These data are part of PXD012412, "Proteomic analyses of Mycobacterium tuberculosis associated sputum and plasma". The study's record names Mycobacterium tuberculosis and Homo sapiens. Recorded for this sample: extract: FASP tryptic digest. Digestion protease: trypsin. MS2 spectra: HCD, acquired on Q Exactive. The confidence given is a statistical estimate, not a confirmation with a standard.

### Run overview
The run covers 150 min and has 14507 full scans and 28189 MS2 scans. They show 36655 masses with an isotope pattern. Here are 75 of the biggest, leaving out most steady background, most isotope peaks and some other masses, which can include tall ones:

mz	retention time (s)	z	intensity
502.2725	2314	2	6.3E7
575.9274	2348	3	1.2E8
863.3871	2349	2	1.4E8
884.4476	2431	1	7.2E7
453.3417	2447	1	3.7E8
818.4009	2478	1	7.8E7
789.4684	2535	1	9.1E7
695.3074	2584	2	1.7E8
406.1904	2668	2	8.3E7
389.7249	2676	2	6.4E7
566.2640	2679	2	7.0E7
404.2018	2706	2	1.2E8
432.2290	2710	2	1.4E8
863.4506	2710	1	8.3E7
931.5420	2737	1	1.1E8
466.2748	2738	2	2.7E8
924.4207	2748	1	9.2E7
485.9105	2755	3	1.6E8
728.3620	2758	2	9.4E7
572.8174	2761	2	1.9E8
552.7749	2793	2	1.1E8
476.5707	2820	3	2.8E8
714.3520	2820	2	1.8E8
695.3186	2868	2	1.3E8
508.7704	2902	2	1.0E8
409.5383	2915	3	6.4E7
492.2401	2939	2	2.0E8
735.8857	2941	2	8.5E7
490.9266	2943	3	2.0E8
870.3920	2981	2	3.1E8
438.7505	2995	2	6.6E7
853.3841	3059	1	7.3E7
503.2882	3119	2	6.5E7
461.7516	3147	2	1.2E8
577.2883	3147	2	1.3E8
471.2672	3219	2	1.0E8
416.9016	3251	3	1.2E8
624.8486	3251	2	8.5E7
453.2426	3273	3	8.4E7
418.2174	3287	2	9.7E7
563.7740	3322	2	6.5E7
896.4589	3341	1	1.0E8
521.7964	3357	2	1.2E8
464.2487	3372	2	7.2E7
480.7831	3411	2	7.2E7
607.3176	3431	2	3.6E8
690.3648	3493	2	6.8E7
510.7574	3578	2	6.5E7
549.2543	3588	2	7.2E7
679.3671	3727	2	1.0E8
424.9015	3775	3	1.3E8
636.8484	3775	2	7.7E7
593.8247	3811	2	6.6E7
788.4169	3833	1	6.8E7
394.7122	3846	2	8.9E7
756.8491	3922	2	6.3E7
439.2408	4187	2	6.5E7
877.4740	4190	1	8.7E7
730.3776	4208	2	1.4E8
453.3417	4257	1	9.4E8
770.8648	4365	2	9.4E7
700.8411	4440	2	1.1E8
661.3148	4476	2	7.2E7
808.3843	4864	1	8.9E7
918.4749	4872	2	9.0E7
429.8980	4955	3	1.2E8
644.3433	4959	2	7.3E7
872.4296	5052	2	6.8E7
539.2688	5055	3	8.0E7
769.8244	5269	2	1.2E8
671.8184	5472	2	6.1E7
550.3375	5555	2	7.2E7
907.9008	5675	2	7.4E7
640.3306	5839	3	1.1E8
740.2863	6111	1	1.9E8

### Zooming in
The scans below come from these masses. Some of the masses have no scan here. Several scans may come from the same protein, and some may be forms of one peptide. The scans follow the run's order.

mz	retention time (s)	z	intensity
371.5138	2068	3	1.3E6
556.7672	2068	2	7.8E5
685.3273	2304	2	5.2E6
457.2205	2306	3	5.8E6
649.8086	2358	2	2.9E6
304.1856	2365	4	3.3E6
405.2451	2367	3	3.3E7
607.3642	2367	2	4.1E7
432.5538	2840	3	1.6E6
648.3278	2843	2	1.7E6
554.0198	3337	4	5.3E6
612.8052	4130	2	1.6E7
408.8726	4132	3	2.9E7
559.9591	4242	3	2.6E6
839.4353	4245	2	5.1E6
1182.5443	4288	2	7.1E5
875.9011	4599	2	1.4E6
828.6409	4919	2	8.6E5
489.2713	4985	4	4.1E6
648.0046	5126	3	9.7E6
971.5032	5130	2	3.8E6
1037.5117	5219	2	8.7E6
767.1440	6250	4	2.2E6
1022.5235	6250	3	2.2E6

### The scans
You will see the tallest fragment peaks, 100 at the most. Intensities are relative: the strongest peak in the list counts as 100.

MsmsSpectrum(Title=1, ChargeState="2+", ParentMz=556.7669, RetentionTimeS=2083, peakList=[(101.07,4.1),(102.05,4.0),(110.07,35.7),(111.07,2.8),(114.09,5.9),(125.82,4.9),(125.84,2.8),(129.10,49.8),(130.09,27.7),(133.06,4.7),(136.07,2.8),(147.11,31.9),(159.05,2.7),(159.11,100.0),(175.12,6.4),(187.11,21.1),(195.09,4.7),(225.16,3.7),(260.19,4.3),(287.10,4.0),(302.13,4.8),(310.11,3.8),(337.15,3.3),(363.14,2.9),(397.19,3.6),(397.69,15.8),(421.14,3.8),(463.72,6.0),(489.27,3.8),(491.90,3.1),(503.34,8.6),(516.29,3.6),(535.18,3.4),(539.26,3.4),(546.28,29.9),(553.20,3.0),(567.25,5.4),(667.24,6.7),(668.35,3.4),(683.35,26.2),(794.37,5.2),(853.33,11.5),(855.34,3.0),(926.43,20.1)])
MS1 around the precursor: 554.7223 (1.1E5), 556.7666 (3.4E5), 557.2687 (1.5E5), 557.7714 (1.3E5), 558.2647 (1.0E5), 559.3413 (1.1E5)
Leading candidate: SVDQHGDNLK - 0.99
Source protein: Keratin, type II cytoskeletal 4 (KRT4, P19013) (or a close relative), a common contaminant
Identified fragments: 101.07 -> immonium Q, 110.07 -> immonium H, 129.10 -> y1-H2O, 130.09 -> y1-NH3, 147.11 -> y1, 159.11 -> a2, 187.11 -> b2, 195.09 -> int HG, 260.19 -> y2, 287.10 -> int GDN, 302.13 -> b3, 310.11 -> int HGD, 397.19 -> y7-H2O++, 397.69 -> y7-NH3++, 463.72 -> y8++, 489.27 -> y4, 539.26 -> a5, 546.28 -> y5, 567.25 -> b5, 683.35 -> y6, 794.37 -> y7-NH3, 853.33 -> b8, 926.43 -> y8

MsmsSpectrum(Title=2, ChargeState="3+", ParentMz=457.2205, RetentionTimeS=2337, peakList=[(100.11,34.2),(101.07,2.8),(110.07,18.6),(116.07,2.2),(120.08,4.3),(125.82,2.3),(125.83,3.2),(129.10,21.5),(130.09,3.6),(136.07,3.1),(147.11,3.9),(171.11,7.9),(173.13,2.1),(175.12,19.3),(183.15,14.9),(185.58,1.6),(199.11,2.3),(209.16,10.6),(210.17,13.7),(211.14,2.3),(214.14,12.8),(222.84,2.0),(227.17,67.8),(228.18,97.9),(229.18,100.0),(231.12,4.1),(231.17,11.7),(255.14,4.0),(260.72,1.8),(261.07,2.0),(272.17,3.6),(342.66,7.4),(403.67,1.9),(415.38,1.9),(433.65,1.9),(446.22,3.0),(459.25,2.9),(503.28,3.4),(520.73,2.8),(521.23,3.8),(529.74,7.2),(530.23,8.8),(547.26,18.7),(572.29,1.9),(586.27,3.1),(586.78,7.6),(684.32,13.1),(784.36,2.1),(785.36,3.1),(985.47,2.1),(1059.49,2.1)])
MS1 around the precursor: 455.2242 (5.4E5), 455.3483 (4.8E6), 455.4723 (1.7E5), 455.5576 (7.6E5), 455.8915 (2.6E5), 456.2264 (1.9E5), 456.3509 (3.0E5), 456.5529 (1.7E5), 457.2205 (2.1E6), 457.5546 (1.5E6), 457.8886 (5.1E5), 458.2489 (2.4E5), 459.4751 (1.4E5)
Leading candidate: TPLGDTTHTC(pam)PR - 0.90
Source protein: Immunoglobulin heavy constant gamma 3 (IGHG3, P01860)
Identified fragments: 110.07 -> immonium H, 171.11 -> a2, 175.12 -> y1, 199.11 -> b2, 255.14 -> y2-NH3, 272.17 -> y2, 342.66 -> y5++, 446.22 -> y3, 520.73 -> y9-H2O++, 529.74 -> y9++, 530.23 -> y4-NH3, 547.26 -> y4, 684.32 -> y5

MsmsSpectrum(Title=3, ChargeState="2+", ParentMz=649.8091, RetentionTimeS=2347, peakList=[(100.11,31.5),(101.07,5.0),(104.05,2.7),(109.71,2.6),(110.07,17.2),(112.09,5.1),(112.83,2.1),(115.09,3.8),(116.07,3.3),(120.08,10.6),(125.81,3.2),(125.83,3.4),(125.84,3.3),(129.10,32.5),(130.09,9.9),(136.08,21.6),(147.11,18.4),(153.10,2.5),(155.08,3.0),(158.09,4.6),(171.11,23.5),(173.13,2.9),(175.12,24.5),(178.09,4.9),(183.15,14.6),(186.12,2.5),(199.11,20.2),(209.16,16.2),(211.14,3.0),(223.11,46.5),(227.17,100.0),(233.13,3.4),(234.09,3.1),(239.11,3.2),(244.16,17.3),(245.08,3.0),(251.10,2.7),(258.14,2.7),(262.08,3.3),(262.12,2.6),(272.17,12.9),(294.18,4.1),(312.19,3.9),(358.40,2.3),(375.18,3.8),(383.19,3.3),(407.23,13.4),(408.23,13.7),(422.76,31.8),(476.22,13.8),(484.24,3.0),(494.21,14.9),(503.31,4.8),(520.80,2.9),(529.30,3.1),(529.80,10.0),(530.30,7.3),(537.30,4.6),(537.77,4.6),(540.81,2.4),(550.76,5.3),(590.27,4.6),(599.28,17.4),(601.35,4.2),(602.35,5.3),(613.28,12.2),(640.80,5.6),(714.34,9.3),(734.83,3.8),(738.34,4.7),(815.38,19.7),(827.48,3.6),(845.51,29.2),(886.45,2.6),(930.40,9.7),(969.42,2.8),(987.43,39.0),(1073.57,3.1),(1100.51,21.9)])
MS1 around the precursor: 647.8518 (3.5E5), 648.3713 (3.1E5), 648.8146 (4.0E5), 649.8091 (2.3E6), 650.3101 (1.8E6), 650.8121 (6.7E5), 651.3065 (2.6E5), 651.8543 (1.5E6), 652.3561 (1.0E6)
Compared with scan 2, the neutral mass is about 71.04 Da lighter. Recurring here: that scan's b2, y1 and y2. Moved by the same mass, divided by the ion's charge: scan 2's y3 to 375.18, y4 to 476.22, y5 to 613.28, y9++ to 494.21.
Leading candidate: TPLGDTTHTCPR - 0.99
Source protein: Immunoglobulin heavy constant gamma 3 (IGHG3, P01860)
Identified fragments: 110.07 -> immonium H, 112.09 -> immonium R-NH3, 158.09 -> y1-NH3, 171.11 -> a2, 175.12 -> y1, 199.11 -> b2, 272.17 -> y2, 294.18 -> b3-H2O, 312.19 -> b3, 375.18 -> y3, 383.19 -> int PLGD, 476.22 -> y4, 484.24 -> b5, 494.21 -> y9++, 550.76 -> y10++, 590.27 -> y11-H2O++, 599.28 -> y11++, 613.28 -> y5, 640.80 -> precursor-H2O++, 714.34 -> y6, 815.38 -> y7, 930.40 -> y8, 969.42 -> y9-H2O, 987.43 -> y9, 1100.51 -> y10

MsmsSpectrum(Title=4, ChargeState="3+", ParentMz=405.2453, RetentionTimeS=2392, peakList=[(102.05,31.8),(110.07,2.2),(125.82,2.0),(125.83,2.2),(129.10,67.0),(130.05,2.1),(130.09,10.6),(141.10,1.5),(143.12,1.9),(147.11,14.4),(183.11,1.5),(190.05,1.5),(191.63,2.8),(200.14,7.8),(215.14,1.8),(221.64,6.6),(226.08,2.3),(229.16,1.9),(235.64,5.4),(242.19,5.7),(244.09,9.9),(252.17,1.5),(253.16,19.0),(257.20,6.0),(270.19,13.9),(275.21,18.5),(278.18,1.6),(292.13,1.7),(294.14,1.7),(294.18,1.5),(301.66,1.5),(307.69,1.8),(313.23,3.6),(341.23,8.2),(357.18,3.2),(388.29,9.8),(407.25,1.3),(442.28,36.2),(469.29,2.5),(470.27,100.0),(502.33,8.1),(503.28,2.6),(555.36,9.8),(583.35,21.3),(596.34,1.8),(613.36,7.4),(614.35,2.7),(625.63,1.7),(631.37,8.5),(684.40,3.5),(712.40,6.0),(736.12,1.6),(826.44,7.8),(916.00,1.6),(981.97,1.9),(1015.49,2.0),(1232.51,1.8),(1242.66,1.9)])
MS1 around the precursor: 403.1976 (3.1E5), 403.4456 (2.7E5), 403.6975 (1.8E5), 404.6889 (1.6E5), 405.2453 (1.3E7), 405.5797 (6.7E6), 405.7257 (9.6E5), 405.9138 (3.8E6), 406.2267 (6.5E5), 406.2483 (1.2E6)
Leading candidate: LRAEIENIKK - 0.99
Source protein: Keratin, type II cytoskeletal 4 (KRT4, P19013) (or a close relative), a common contaminant
Identified fragments: 102.05 -> immonium E, 129.10 -> y1-H2O, 130.09 -> y1-NH3, 147.11 -> y1, 226.08 -> int EN-H2O, 235.64 -> b4++, 242.19 -> int IK, 244.09 -> int EN, 253.16 -> b2-NH3, 257.20 -> y2-H2O, 270.19 -> b2, 275.21 -> y2, 313.23 -> a3, 341.23 -> b3, 388.29 -> y3, 442.28 -> a4, 470.27 -> b4, 502.33 -> y4, 555.36 -> a5, 583.35 -> b5, 613.36 -> y5-H2O, 614.35 -> y5-NH3, 631.37 -> y5, 684.40 -> a6, 712.40 -> b6, 826.44 -> b7

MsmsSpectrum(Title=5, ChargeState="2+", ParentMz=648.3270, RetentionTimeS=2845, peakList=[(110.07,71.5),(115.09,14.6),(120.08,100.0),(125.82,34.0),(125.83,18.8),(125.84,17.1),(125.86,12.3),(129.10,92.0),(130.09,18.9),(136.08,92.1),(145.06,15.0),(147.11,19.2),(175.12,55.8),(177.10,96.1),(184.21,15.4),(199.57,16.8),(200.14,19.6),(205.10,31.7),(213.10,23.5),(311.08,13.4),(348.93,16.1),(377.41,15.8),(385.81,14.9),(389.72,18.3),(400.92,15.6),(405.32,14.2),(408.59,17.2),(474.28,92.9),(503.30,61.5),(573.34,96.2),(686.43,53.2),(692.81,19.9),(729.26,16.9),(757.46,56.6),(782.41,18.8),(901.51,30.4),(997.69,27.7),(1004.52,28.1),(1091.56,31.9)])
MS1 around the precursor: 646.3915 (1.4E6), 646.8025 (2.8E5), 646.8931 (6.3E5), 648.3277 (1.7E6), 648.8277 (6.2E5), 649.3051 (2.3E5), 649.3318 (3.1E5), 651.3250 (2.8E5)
Leading candidate: GFSCGSAIVGGGKR - 0.99
Source protein: Keratin, type II cytoskeletal 4 (KRT4, P19013) (or a close relative), a common contaminant
Identified fragments: 120.08 -> immonium F, 145.06 -> int GS, 175.12 -> y1, 177.10 -> a2, 205.10 -> b2, 474.28 -> y5, 573.34 -> y6, 686.43 -> y7, 757.46 -> y8, 901.51 -> y10, 1004.52 -> y11, 1091.56 -> y12

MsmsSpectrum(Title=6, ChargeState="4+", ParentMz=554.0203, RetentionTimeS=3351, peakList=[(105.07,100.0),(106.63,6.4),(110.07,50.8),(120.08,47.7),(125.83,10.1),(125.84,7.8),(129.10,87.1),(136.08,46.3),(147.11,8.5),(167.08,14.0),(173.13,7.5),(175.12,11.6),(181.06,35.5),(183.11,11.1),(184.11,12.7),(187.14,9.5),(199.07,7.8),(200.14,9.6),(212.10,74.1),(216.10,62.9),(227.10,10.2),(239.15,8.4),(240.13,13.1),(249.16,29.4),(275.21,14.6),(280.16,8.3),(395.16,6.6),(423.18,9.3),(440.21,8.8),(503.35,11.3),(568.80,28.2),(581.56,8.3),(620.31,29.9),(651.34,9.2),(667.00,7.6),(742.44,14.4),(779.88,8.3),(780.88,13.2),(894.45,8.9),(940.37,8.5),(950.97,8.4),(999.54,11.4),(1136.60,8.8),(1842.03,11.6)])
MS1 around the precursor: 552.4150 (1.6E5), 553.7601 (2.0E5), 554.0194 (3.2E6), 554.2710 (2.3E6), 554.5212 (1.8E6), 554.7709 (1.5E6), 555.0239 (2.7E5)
Leading candidate: SQPNLDTCAFHEQPELQKK - 0.90
Source protein: Cystatin-S (CST4, P01036) (or a close relative)
Identified fragments: 110.07 -> immonium H, 120.08 -> immonium F, 129.10 -> y1-H2O, 147.11 -> y1, 199.07 -> b2-NH3, 216.10 -> b2, 275.21 -> y2, 395.16 -> int HEQ, 440.21 -> int PNLD, 568.80 -> y9++, 742.44 -> y6, 779.88 -> y13++, 950.97 -> y16++, 999.54 -> y8, 1136.60 -> y9

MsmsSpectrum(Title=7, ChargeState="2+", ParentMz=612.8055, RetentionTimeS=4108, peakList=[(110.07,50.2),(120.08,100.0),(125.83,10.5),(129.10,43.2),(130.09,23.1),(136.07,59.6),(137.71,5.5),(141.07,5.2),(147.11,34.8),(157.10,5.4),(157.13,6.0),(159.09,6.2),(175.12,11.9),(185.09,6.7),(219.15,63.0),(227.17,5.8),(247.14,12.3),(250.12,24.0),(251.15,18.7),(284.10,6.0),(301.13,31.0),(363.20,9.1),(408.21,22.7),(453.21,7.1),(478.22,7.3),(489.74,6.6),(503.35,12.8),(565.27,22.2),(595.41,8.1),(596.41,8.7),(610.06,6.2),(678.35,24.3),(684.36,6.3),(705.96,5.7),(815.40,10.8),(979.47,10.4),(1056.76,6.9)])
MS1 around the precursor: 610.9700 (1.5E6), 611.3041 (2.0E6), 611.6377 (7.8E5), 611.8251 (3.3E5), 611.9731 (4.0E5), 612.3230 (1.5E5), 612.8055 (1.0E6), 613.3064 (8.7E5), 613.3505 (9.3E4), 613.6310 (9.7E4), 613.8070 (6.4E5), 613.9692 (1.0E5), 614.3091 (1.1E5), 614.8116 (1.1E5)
Leading candidate: FVYHLSDLCK - 0.99
Source protein: Immunoglobulin J chain (JCHAIN, P01591)
Identified fragments: 110.07 -> immonium H, 120.08 -> immonium F, 129.10 -> y1-H2O, 130.09 -> y1-NH3, 136.07 -> immonium Y, 147.11 -> y1, 219.15 -> a2, 247.14 -> b2, 250.12 -> y2, 251.15 -> int HL, 301.13 -> int YH, 363.20 -> y3, 408.21 -> y7++, 453.21 -> int HLSD, 489.74 -> y8++, 565.27 -> y5, 678.35 -> y6, 815.40 -> y7

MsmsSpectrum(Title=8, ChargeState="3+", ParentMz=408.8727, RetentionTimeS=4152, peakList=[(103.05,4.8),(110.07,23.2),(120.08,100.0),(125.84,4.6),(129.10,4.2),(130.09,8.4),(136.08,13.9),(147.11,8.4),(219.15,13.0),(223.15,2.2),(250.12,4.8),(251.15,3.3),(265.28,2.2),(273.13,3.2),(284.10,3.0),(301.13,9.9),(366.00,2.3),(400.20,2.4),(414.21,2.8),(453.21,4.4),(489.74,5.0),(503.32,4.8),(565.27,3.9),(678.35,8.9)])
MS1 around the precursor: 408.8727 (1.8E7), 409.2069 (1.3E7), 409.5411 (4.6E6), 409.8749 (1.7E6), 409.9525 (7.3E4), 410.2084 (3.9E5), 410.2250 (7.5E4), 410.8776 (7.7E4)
Same neutral mass as scan 7, at another charge. The peaks in common include that scan's y1, y2, y5, y6 and y8++.
Leading candidate: FVYHLSDLCK - 0.99
Source protein: Immunoglobulin J chain (JCHAIN, P01591)
Identified fragments: 110.07 -> immonium H, 120.08 -> immonium F, 129.10 -> y1-H2O, 130.09 -> y1-NH3, 136.08 -> immonium Y, 147.11 -> y1, 219.15 -> a2, 223.15 -> int HL-CO, 250.12 -> y2, 251.15 -> int HL, 273.13 -> int YH-CO, 301.13 -> int YH, 400.20 -> int VYH, 414.21 -> int YHL, 453.21 -> int HLSD, 489.74 -> y8++, 565.27 -> y5, 678.35 -> y6

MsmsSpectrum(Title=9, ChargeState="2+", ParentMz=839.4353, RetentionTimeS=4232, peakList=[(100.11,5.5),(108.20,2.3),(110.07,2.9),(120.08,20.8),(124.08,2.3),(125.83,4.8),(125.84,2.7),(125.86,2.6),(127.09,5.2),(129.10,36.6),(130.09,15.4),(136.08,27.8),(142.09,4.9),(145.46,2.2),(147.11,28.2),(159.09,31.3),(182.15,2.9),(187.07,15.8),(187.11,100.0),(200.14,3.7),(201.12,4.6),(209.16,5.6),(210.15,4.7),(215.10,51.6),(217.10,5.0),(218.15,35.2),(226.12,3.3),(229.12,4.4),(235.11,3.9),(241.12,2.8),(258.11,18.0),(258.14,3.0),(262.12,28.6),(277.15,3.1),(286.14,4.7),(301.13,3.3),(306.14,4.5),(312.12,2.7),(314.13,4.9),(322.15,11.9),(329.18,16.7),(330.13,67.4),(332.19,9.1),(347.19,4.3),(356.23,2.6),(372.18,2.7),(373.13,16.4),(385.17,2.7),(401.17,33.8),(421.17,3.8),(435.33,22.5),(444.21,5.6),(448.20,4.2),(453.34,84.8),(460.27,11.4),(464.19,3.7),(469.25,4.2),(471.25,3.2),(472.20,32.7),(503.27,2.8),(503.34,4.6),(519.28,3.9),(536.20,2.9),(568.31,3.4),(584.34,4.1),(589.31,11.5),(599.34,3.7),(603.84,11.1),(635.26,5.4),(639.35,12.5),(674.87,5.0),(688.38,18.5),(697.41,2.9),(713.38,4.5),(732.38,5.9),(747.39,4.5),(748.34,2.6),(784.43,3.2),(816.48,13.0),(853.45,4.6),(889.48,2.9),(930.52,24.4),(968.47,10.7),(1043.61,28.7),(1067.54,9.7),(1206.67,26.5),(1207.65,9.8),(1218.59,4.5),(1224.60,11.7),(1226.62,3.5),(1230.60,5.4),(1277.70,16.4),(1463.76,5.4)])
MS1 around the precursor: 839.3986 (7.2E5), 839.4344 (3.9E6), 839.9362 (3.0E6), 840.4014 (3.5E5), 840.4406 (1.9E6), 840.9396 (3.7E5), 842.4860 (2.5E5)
Leading candidate: DVDAAYLNKVELEAK - 0.99
Source protein: Keratin, type II cytoskeletal 4 (KRT4, P19013) (or a close relative), a common contaminant
Identified fragments: 129.10 -> y1-H2O, 130.09 -> y1-NH3, 136.08 -> immonium Y, 147.11 -> y1, 187.07 -> int DA, 187.11 -> a2, 200.14 -> y2-H2O, 201.12 -> y2-NH3, 215.10 -> b2, 218.15 -> y2, 229.12 -> int VE, 235.11 -> int AY, 258.11 -> int DAA, 277.15 -> int YL, 286.14 -> int VDA, 306.14 -> int AAY, 312.12 -> b3-H2O, 329.18 -> y3-H2O, 330.13 -> b3, 347.19 -> y3, 356.23 -> int LNK, 401.17 -> b4, 421.17 -> int DAAY, 444.21 -> a5, 460.27 -> y4, 471.25 -> int NKVE, 472.20 -> b5, 589.31 -> y5, 603.84 -> y10++, 635.26 -> b6, 639.35 -> y11++, 674.87 -> y12++, 688.38 -> y6, 732.38 -> y13++, 748.34 -> b7, 816.48 -> y7, 930.52 -> y8, 1043.61 -> y9, 1206.67 -> y10, 1218.59 -> b11, 1277.70 -> y11, 1463.76 -> y13
Probably mixed in: FNWYVDGVEVHNAK (2+, m/z 839.40): 262.12 -> b2, 332.19 -> y3, 448.20 -> b3, 469.25 -> y4, 568.31 -> y5, 853.45 -> y8, 968.47 -> y9, 1067.54 -> y10, 1230.60 -> y11

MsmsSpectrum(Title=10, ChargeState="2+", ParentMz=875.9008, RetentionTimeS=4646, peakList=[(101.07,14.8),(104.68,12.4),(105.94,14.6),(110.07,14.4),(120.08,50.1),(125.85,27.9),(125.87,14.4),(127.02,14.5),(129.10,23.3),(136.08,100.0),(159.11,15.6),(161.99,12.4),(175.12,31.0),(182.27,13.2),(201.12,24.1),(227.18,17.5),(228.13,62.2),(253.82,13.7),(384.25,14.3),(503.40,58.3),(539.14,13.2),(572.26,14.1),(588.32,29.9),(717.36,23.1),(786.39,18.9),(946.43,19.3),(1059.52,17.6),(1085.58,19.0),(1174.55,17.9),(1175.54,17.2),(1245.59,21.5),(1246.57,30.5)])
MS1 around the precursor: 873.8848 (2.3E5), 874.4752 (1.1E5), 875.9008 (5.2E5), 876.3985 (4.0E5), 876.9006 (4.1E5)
Leading candidate: GGIYDADLNDEWVQR - 0.99
Source protein: Cystatin-S (CST4, P01036)
Identified fragments: 101.07 -> immonium Q, 136.08 -> immonium Y, 175.12 -> y1, 228.13 -> b3, 588.32 -> y4, 717.36 -> y5, 946.43 -> y7, 1059.52 -> y8, 1174.55 -> y9, 1245.59 -> y10

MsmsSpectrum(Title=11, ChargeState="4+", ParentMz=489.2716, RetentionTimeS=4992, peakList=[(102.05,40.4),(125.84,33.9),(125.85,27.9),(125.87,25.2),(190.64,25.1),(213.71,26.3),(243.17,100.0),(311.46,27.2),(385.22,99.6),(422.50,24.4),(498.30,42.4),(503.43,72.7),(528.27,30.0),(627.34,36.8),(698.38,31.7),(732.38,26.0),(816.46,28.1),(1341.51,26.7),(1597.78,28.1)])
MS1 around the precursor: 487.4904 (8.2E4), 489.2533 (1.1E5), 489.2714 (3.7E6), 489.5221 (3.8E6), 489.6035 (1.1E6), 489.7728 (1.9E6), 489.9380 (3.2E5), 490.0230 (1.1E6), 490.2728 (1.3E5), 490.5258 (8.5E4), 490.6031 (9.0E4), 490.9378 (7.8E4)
Leading candidate: RVELEAALQQAKEELAR - 0.90
Source protein: Keratin, type II cytoskeletal 4 (KRT4, P19013) (or a close relative), a common contaminant
Identified fragments: 102.05 -> immonium E, 385.22 -> b3, 498.30 -> b4, 528.27 -> y9-NH3++, 627.34 -> b5, 698.38 -> b6, 816.46 -> y7

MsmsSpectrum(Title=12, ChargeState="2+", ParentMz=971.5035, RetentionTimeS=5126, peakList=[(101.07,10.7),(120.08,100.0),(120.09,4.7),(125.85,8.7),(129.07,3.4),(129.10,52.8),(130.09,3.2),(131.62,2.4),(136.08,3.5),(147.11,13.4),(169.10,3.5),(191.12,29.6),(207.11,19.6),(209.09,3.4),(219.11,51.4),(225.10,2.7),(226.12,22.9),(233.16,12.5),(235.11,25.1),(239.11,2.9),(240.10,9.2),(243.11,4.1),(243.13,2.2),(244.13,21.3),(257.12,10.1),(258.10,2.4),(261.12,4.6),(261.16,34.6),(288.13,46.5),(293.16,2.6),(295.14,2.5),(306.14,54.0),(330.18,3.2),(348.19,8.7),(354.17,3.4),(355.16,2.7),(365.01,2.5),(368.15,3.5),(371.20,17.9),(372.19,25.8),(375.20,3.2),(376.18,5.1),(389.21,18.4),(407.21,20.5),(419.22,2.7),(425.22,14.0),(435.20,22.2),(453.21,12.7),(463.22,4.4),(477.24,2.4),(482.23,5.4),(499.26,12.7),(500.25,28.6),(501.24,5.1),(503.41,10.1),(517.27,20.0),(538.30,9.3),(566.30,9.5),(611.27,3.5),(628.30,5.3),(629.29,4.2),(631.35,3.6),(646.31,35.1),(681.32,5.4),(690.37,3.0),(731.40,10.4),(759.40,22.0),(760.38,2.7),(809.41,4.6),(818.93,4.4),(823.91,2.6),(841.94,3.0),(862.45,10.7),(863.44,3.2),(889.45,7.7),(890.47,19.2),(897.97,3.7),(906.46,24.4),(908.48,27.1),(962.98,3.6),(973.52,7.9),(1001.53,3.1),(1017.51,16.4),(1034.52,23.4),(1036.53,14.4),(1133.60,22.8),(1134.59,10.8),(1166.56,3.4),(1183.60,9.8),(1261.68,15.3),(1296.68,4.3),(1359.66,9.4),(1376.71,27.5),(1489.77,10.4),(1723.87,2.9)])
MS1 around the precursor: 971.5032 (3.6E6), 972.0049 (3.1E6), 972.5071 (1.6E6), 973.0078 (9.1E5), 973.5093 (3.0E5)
Leading candidate: FASFIDKVQFLEQQNK - 0.99
Source protein: Keratin, type II cytoskeletal 4 (KRT4, P19013) (or a close relative), a common contaminant
Identified fragments: 101.07 -> immonium Q, 120.08 -> immonium F, 129.10 -> y1-H2O, 130.09 -> y1-NH3, 147.11 -> y1, 191.12 -> a2, 207.11 -> int SF-CO, 219.11 -> b2, 235.11 -> int SF, 243.11 -> int QN, 243.13 -> int LE, 244.13 -> y2-NH3, 257.12 -> int QQ, 261.16 -> y2, 288.13 -> b3-H2O, 306.14 -> b3, 330.18 -> int SFI-H2O, 348.19 -> int SFI, 371.20 -> y3-H2O, 372.19 -> y3-NH3, 375.20 -> int VQF, 376.18 -> int FID, 389.21 -> y3, 419.22 -> int ASFI, 425.22 -> a4, 435.20 -> b4-H2O, 453.21 -> b4, 463.22 -> int SFID, 499.26 -> y4-H2O, 500.25 -> y4-NH3, 517.27 -> y4, 538.30 -> a5, 566.30 -> b5, 628.30 -> y5-H2O, 629.29 -> y5-NH3, 631.35 -> y10++, 646.31 -> y5, 681.32 -> b6, 759.40 -> y6, 809.41 -> b7, 818.93 -> y13++, 862.45 -> y14++, 890.47 -> b8-H2O, 897.97 -> y15++, 906.46 -> y7, 908.48 -> b8, 962.98 -> precursor-NH3++, 1034.52 -> y8, 1036.53 -> b9, 1133.60 -> y9, 1183.60 -> b10, 1261.68 -> y10, 1296.68 -> b11, 1376.71 -> y11

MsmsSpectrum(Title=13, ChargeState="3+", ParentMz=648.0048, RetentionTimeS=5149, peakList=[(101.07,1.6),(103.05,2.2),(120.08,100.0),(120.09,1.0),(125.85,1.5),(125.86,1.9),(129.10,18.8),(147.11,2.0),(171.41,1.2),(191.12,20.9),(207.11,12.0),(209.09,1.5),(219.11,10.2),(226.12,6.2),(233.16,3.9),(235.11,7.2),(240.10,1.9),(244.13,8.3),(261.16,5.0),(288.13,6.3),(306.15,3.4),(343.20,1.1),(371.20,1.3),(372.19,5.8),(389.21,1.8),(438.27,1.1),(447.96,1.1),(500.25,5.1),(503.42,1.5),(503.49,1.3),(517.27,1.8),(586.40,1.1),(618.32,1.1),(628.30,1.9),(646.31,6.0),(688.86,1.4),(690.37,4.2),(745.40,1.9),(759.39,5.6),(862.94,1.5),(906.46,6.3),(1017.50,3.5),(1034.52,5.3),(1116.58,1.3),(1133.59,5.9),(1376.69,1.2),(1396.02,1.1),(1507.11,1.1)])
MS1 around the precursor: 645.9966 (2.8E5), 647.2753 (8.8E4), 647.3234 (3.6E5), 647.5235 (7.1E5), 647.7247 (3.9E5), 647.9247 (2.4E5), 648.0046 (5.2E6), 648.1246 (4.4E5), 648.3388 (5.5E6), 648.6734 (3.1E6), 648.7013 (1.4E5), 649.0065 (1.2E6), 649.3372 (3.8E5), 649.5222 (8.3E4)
The same neutral mass as scan 12, at another charge and at about the same time. Recurring here: scan 12's y3, y4, y5, y6, y7, y8, y9 and y11.
Leading candidate: FASFIDKVQFLEQQNK - 0.99
Source protein: Keratin, type II cytoskeletal 4 (KRT4, P19013) (or a close relative), a common contaminant
Identified fragments: 101.07 -> immonium Q, 120.08 -> immonium F, 129.10 -> y1-H2O, 147.11 -> y1, 191.12 -> a2, 207.11 -> int SF-CO, 219.11 -> b2, 235.11 -> int SF, 244.13 -> y2-NH3, 261.16 -> y2, 288.13 -> b3-H2O, 306.15 -> b3, 343.20 -> int DKV, 371.20 -> y6-H2O++, 372.19 -> y3-NH3, 389.21 -> y3, 500.25 -> y4-NH3, 517.27 -> y4, 628.30 -> y5-H2O, 646.31 -> y5, 688.86 -> y11++, 745.40 -> y12++, 759.39 -> y6, 906.46 -> y7, 1017.50 -> y8-NH3, 1034.52 -> y8, 1116.58 -> y9-NH3, 1133.59 -> y9, 1376.69 -> y11

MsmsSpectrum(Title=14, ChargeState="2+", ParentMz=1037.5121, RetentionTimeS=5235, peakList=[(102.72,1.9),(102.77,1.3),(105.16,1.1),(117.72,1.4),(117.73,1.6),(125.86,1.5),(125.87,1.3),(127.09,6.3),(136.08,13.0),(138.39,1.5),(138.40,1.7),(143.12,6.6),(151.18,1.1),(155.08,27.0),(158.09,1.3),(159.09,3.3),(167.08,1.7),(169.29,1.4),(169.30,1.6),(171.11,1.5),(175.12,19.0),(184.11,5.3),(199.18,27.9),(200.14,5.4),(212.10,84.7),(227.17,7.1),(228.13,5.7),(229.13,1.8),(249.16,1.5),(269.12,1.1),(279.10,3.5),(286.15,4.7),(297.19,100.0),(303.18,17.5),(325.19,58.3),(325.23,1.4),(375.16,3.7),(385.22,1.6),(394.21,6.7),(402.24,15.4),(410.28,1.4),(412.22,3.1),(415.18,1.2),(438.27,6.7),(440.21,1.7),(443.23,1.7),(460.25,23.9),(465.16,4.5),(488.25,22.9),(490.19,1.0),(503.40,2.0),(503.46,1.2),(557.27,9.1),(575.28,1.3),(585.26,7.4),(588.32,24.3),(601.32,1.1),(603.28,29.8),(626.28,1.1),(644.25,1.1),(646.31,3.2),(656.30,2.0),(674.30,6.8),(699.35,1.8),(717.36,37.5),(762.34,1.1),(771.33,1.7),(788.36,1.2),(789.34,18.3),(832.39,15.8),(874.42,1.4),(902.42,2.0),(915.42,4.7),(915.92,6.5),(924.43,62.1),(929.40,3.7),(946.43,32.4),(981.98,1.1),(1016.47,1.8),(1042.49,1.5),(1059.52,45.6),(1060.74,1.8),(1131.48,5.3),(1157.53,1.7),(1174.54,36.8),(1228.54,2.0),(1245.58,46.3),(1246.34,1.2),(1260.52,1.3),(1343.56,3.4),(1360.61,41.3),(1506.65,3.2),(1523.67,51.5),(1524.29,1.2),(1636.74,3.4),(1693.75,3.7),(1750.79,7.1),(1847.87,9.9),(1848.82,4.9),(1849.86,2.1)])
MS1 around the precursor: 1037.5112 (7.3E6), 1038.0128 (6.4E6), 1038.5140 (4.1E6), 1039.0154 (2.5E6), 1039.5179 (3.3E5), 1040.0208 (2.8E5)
Relative to scan 10, the neutral mass is about 323.22 Da heavier. Recurring here: scan 10's y1, y4, y5, y7, y8, y9 and y10.
Leading candidate: IIPGGIYDADLNDEWVQR - 0.99
Source protein: Cystatin-S (CST4, P01036)
Identified fragments: 127.09 -> int PG-CO, 136.08 -> immonium Y, 143.12 -> int GI-CO, 155.08 -> int PG, 158.09 -> y1-NH3, 159.09 -> immonium W, 171.11 -> int GI, 175.12 -> y1, 199.18 -> a2, 200.14 -> int LN-CO, 212.10 -> int PGG, 227.17 -> b2, 228.13 -> int LN, 279.10 -> int YD, 286.15 -> y2-NH3, 303.18 -> y2, 325.19 -> int IPGG, 385.22 -> y3-NH3, 402.24 -> y3, 410.28 -> a5, 415.18 -> int DADL, 438.27 -> b5, 465.16 -> int YDAD, 488.25 -> int PGGIY, 588.32 -> y4, 603.28 -> int PGGIYD, 699.35 -> y5-H2O, 717.36 -> y5, 762.34 -> y12++, 832.39 -> y6, 915.42 -> y16-H2O++, 915.92 -> y16-NH3++, 924.43 -> y16++, 929.40 -> y7-NH3, 946.43 -> y7, 1042.49 -> y8-NH3, 1059.52 -> y8, 1157.53 -> y9-NH3, 1174.54 -> y9, 1245.58 -> y10, 1360.61 -> y11, 1506.65 -> y12-NH3, 1523.67 -> y12, 1636.74 -> y13, 1750.79 -> y15

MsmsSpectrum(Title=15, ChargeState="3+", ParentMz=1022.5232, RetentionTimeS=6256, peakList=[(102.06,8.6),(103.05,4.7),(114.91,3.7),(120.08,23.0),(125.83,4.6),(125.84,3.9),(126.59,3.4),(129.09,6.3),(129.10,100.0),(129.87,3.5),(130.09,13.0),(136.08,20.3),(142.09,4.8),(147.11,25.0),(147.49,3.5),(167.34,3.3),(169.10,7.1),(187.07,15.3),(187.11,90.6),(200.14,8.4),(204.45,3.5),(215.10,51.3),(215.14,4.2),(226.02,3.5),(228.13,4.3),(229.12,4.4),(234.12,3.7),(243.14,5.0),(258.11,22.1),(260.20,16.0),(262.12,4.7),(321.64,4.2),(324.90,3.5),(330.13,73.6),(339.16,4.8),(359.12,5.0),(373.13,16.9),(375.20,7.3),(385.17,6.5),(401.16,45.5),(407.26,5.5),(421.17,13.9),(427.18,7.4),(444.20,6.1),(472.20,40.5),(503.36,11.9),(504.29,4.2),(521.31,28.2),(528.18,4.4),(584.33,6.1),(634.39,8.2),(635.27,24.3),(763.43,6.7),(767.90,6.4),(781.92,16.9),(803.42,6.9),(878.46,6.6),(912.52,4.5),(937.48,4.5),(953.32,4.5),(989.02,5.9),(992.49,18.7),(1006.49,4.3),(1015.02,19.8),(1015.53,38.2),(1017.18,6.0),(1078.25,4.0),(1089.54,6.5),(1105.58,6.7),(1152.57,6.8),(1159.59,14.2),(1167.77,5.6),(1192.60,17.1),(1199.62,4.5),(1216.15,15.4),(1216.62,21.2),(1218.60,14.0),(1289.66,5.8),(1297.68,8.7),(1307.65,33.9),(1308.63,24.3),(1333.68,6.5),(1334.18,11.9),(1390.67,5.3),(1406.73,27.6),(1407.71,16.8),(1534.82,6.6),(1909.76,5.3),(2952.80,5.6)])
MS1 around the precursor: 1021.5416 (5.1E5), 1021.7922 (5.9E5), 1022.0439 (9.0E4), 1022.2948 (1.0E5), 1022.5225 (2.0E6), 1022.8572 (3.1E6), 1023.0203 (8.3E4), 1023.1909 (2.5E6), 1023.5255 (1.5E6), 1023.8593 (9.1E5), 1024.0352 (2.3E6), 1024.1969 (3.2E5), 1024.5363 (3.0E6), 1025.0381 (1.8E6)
Compared with scan 9, this peptide measures about 1387.69 Da heavier. The peaks in common include that scan's b2, b3, b4, b5, b6, b11 and y1. Shifted by that mass, divided by the ion's charge: that scan's y10++ to 1297.68 (y22++ here).
Leading candidate: DVDAAYLNKVELEAKVDSLNDEINFLK - 0.99
Source protein: Keratin, type II cytoskeletal 4 (KRT4, P19013) (or a close relative), a common contaminant
Identified fragments: 102.06 -> immonium E, 120.08 -> immonium F, 129.10 -> y1-H2O, 130.09 -> y1-NH3, 136.08 -> immonium Y, 147.11 -> y1, 187.07 -> int DA, 187.11 -> a2, 200.14 -> int AK, 215.10 -> b2, 228.13 -> int LN, 229.12 -> int VE, 234.12 -> int NF-CO, 258.11 -> int DAA, 260.20 -> y2, 262.12 -> int NF, 330.13 -> b3, 359.12 -> int NDE, 375.20 -> int INF, 401.16 -> b4, 407.26 -> y3, 421.17 -> int DAAY, 444.20 -> a5, 472.20 -> b5, 521.31 -> y4, 634.39 -> y5, 635.27 -> b6, 763.43 -> y6, 767.90 -> y13++, 803.42 -> y14++, 878.46 -> y7, 937.48 -> b17++, 989.02 -> y17++, 992.49 -> y8, 1089.54 -> b10, 1105.58 -> y9, 1159.59 -> y20++, 1192.60 -> y10, 1216.15 -> y21++, 1218.60 -> b11, 1297.68 -> y22++, 1307.65 -> y11, 1406.73 -> y12, 1534.82 -> y13

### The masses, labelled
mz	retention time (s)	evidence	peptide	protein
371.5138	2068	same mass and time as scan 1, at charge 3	SVDQHGDNLK	KRT4 (or a close relative), a contaminant
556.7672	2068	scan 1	SVDQHGDNLK	KRT4 (or a close relative), a contaminant
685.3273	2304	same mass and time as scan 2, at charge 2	TPLGDTTHTC(pam)PR	IGHG3
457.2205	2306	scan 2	TPLGDTTHTC(pam)PR	IGHG3
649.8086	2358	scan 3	TPLGDTTHTCPR	IGHG3
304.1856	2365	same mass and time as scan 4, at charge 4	LRAEIENIKK	KRT4 (or a close relative), a contaminant
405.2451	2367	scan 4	LRAEIENIKK	KRT4 (or a close relative), a contaminant
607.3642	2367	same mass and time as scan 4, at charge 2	LRAEIENIKK	KRT4 (or a close relative), a contaminant
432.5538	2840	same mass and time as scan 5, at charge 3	GFSCGSAIVGGGKR	KRT4 (or a close relative), a contaminant
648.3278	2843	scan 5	GFSCGSAIVGGGKR	KRT4 (or a close relative), a contaminant
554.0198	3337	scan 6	SQPNLDTCAFHEQPELQKK	CST4 (or a close relative)
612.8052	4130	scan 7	FVYHLSDLCK	JCHAIN
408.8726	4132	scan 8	FVYHLSDLCK	JCHAIN
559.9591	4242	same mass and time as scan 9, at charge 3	DVDAAYLNKVELEAK	KRT4 (or a close relative), a contaminant
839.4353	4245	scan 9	DVDAAYLNKVELEAK	KRT4 (or a close relative), a contaminant
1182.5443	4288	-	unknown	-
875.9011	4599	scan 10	GGIYDADLNDEWVQR	CST4
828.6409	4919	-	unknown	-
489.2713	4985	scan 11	RVELEAALQQAKEELAR	KRT4 (or a close relative), a contaminant
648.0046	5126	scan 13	FASFIDKVQFLEQQNK	KRT4 (or a close relative), a contaminant
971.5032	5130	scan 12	FASFIDKVQFLEQQNK	KRT4 (or a close relative), a contaminant
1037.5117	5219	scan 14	IIPGGIYDADLNDEWVQR	CST4
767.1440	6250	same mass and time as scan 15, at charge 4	DVDAAYLNKVELEAKVDSLNDEINFLK	KRT4 (or a close relative), a contaminant
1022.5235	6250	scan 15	DVDAAYLNKVELEAKVDSLNDEINFLK	KRT4 (or a close relative), a contaminant

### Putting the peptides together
- Scans 1, 4, 5, 9, 11, 12, 13 and 15: 7 peptides of Keratin, type II cytoskeletal 4 (KRT4, P19013), a common contaminant. These scans cover residues 14-27, 148-163, 247-273, 340-349, 365-374 and 401-417 of its 520 residues.
- Scans 6, 10 and 14: 3 peptides of Cystatin-S (CST4, P01036). These scans cover residues 29-46 and 97-115 of its 141 residues. 1 of the peptides could also come from a close relative.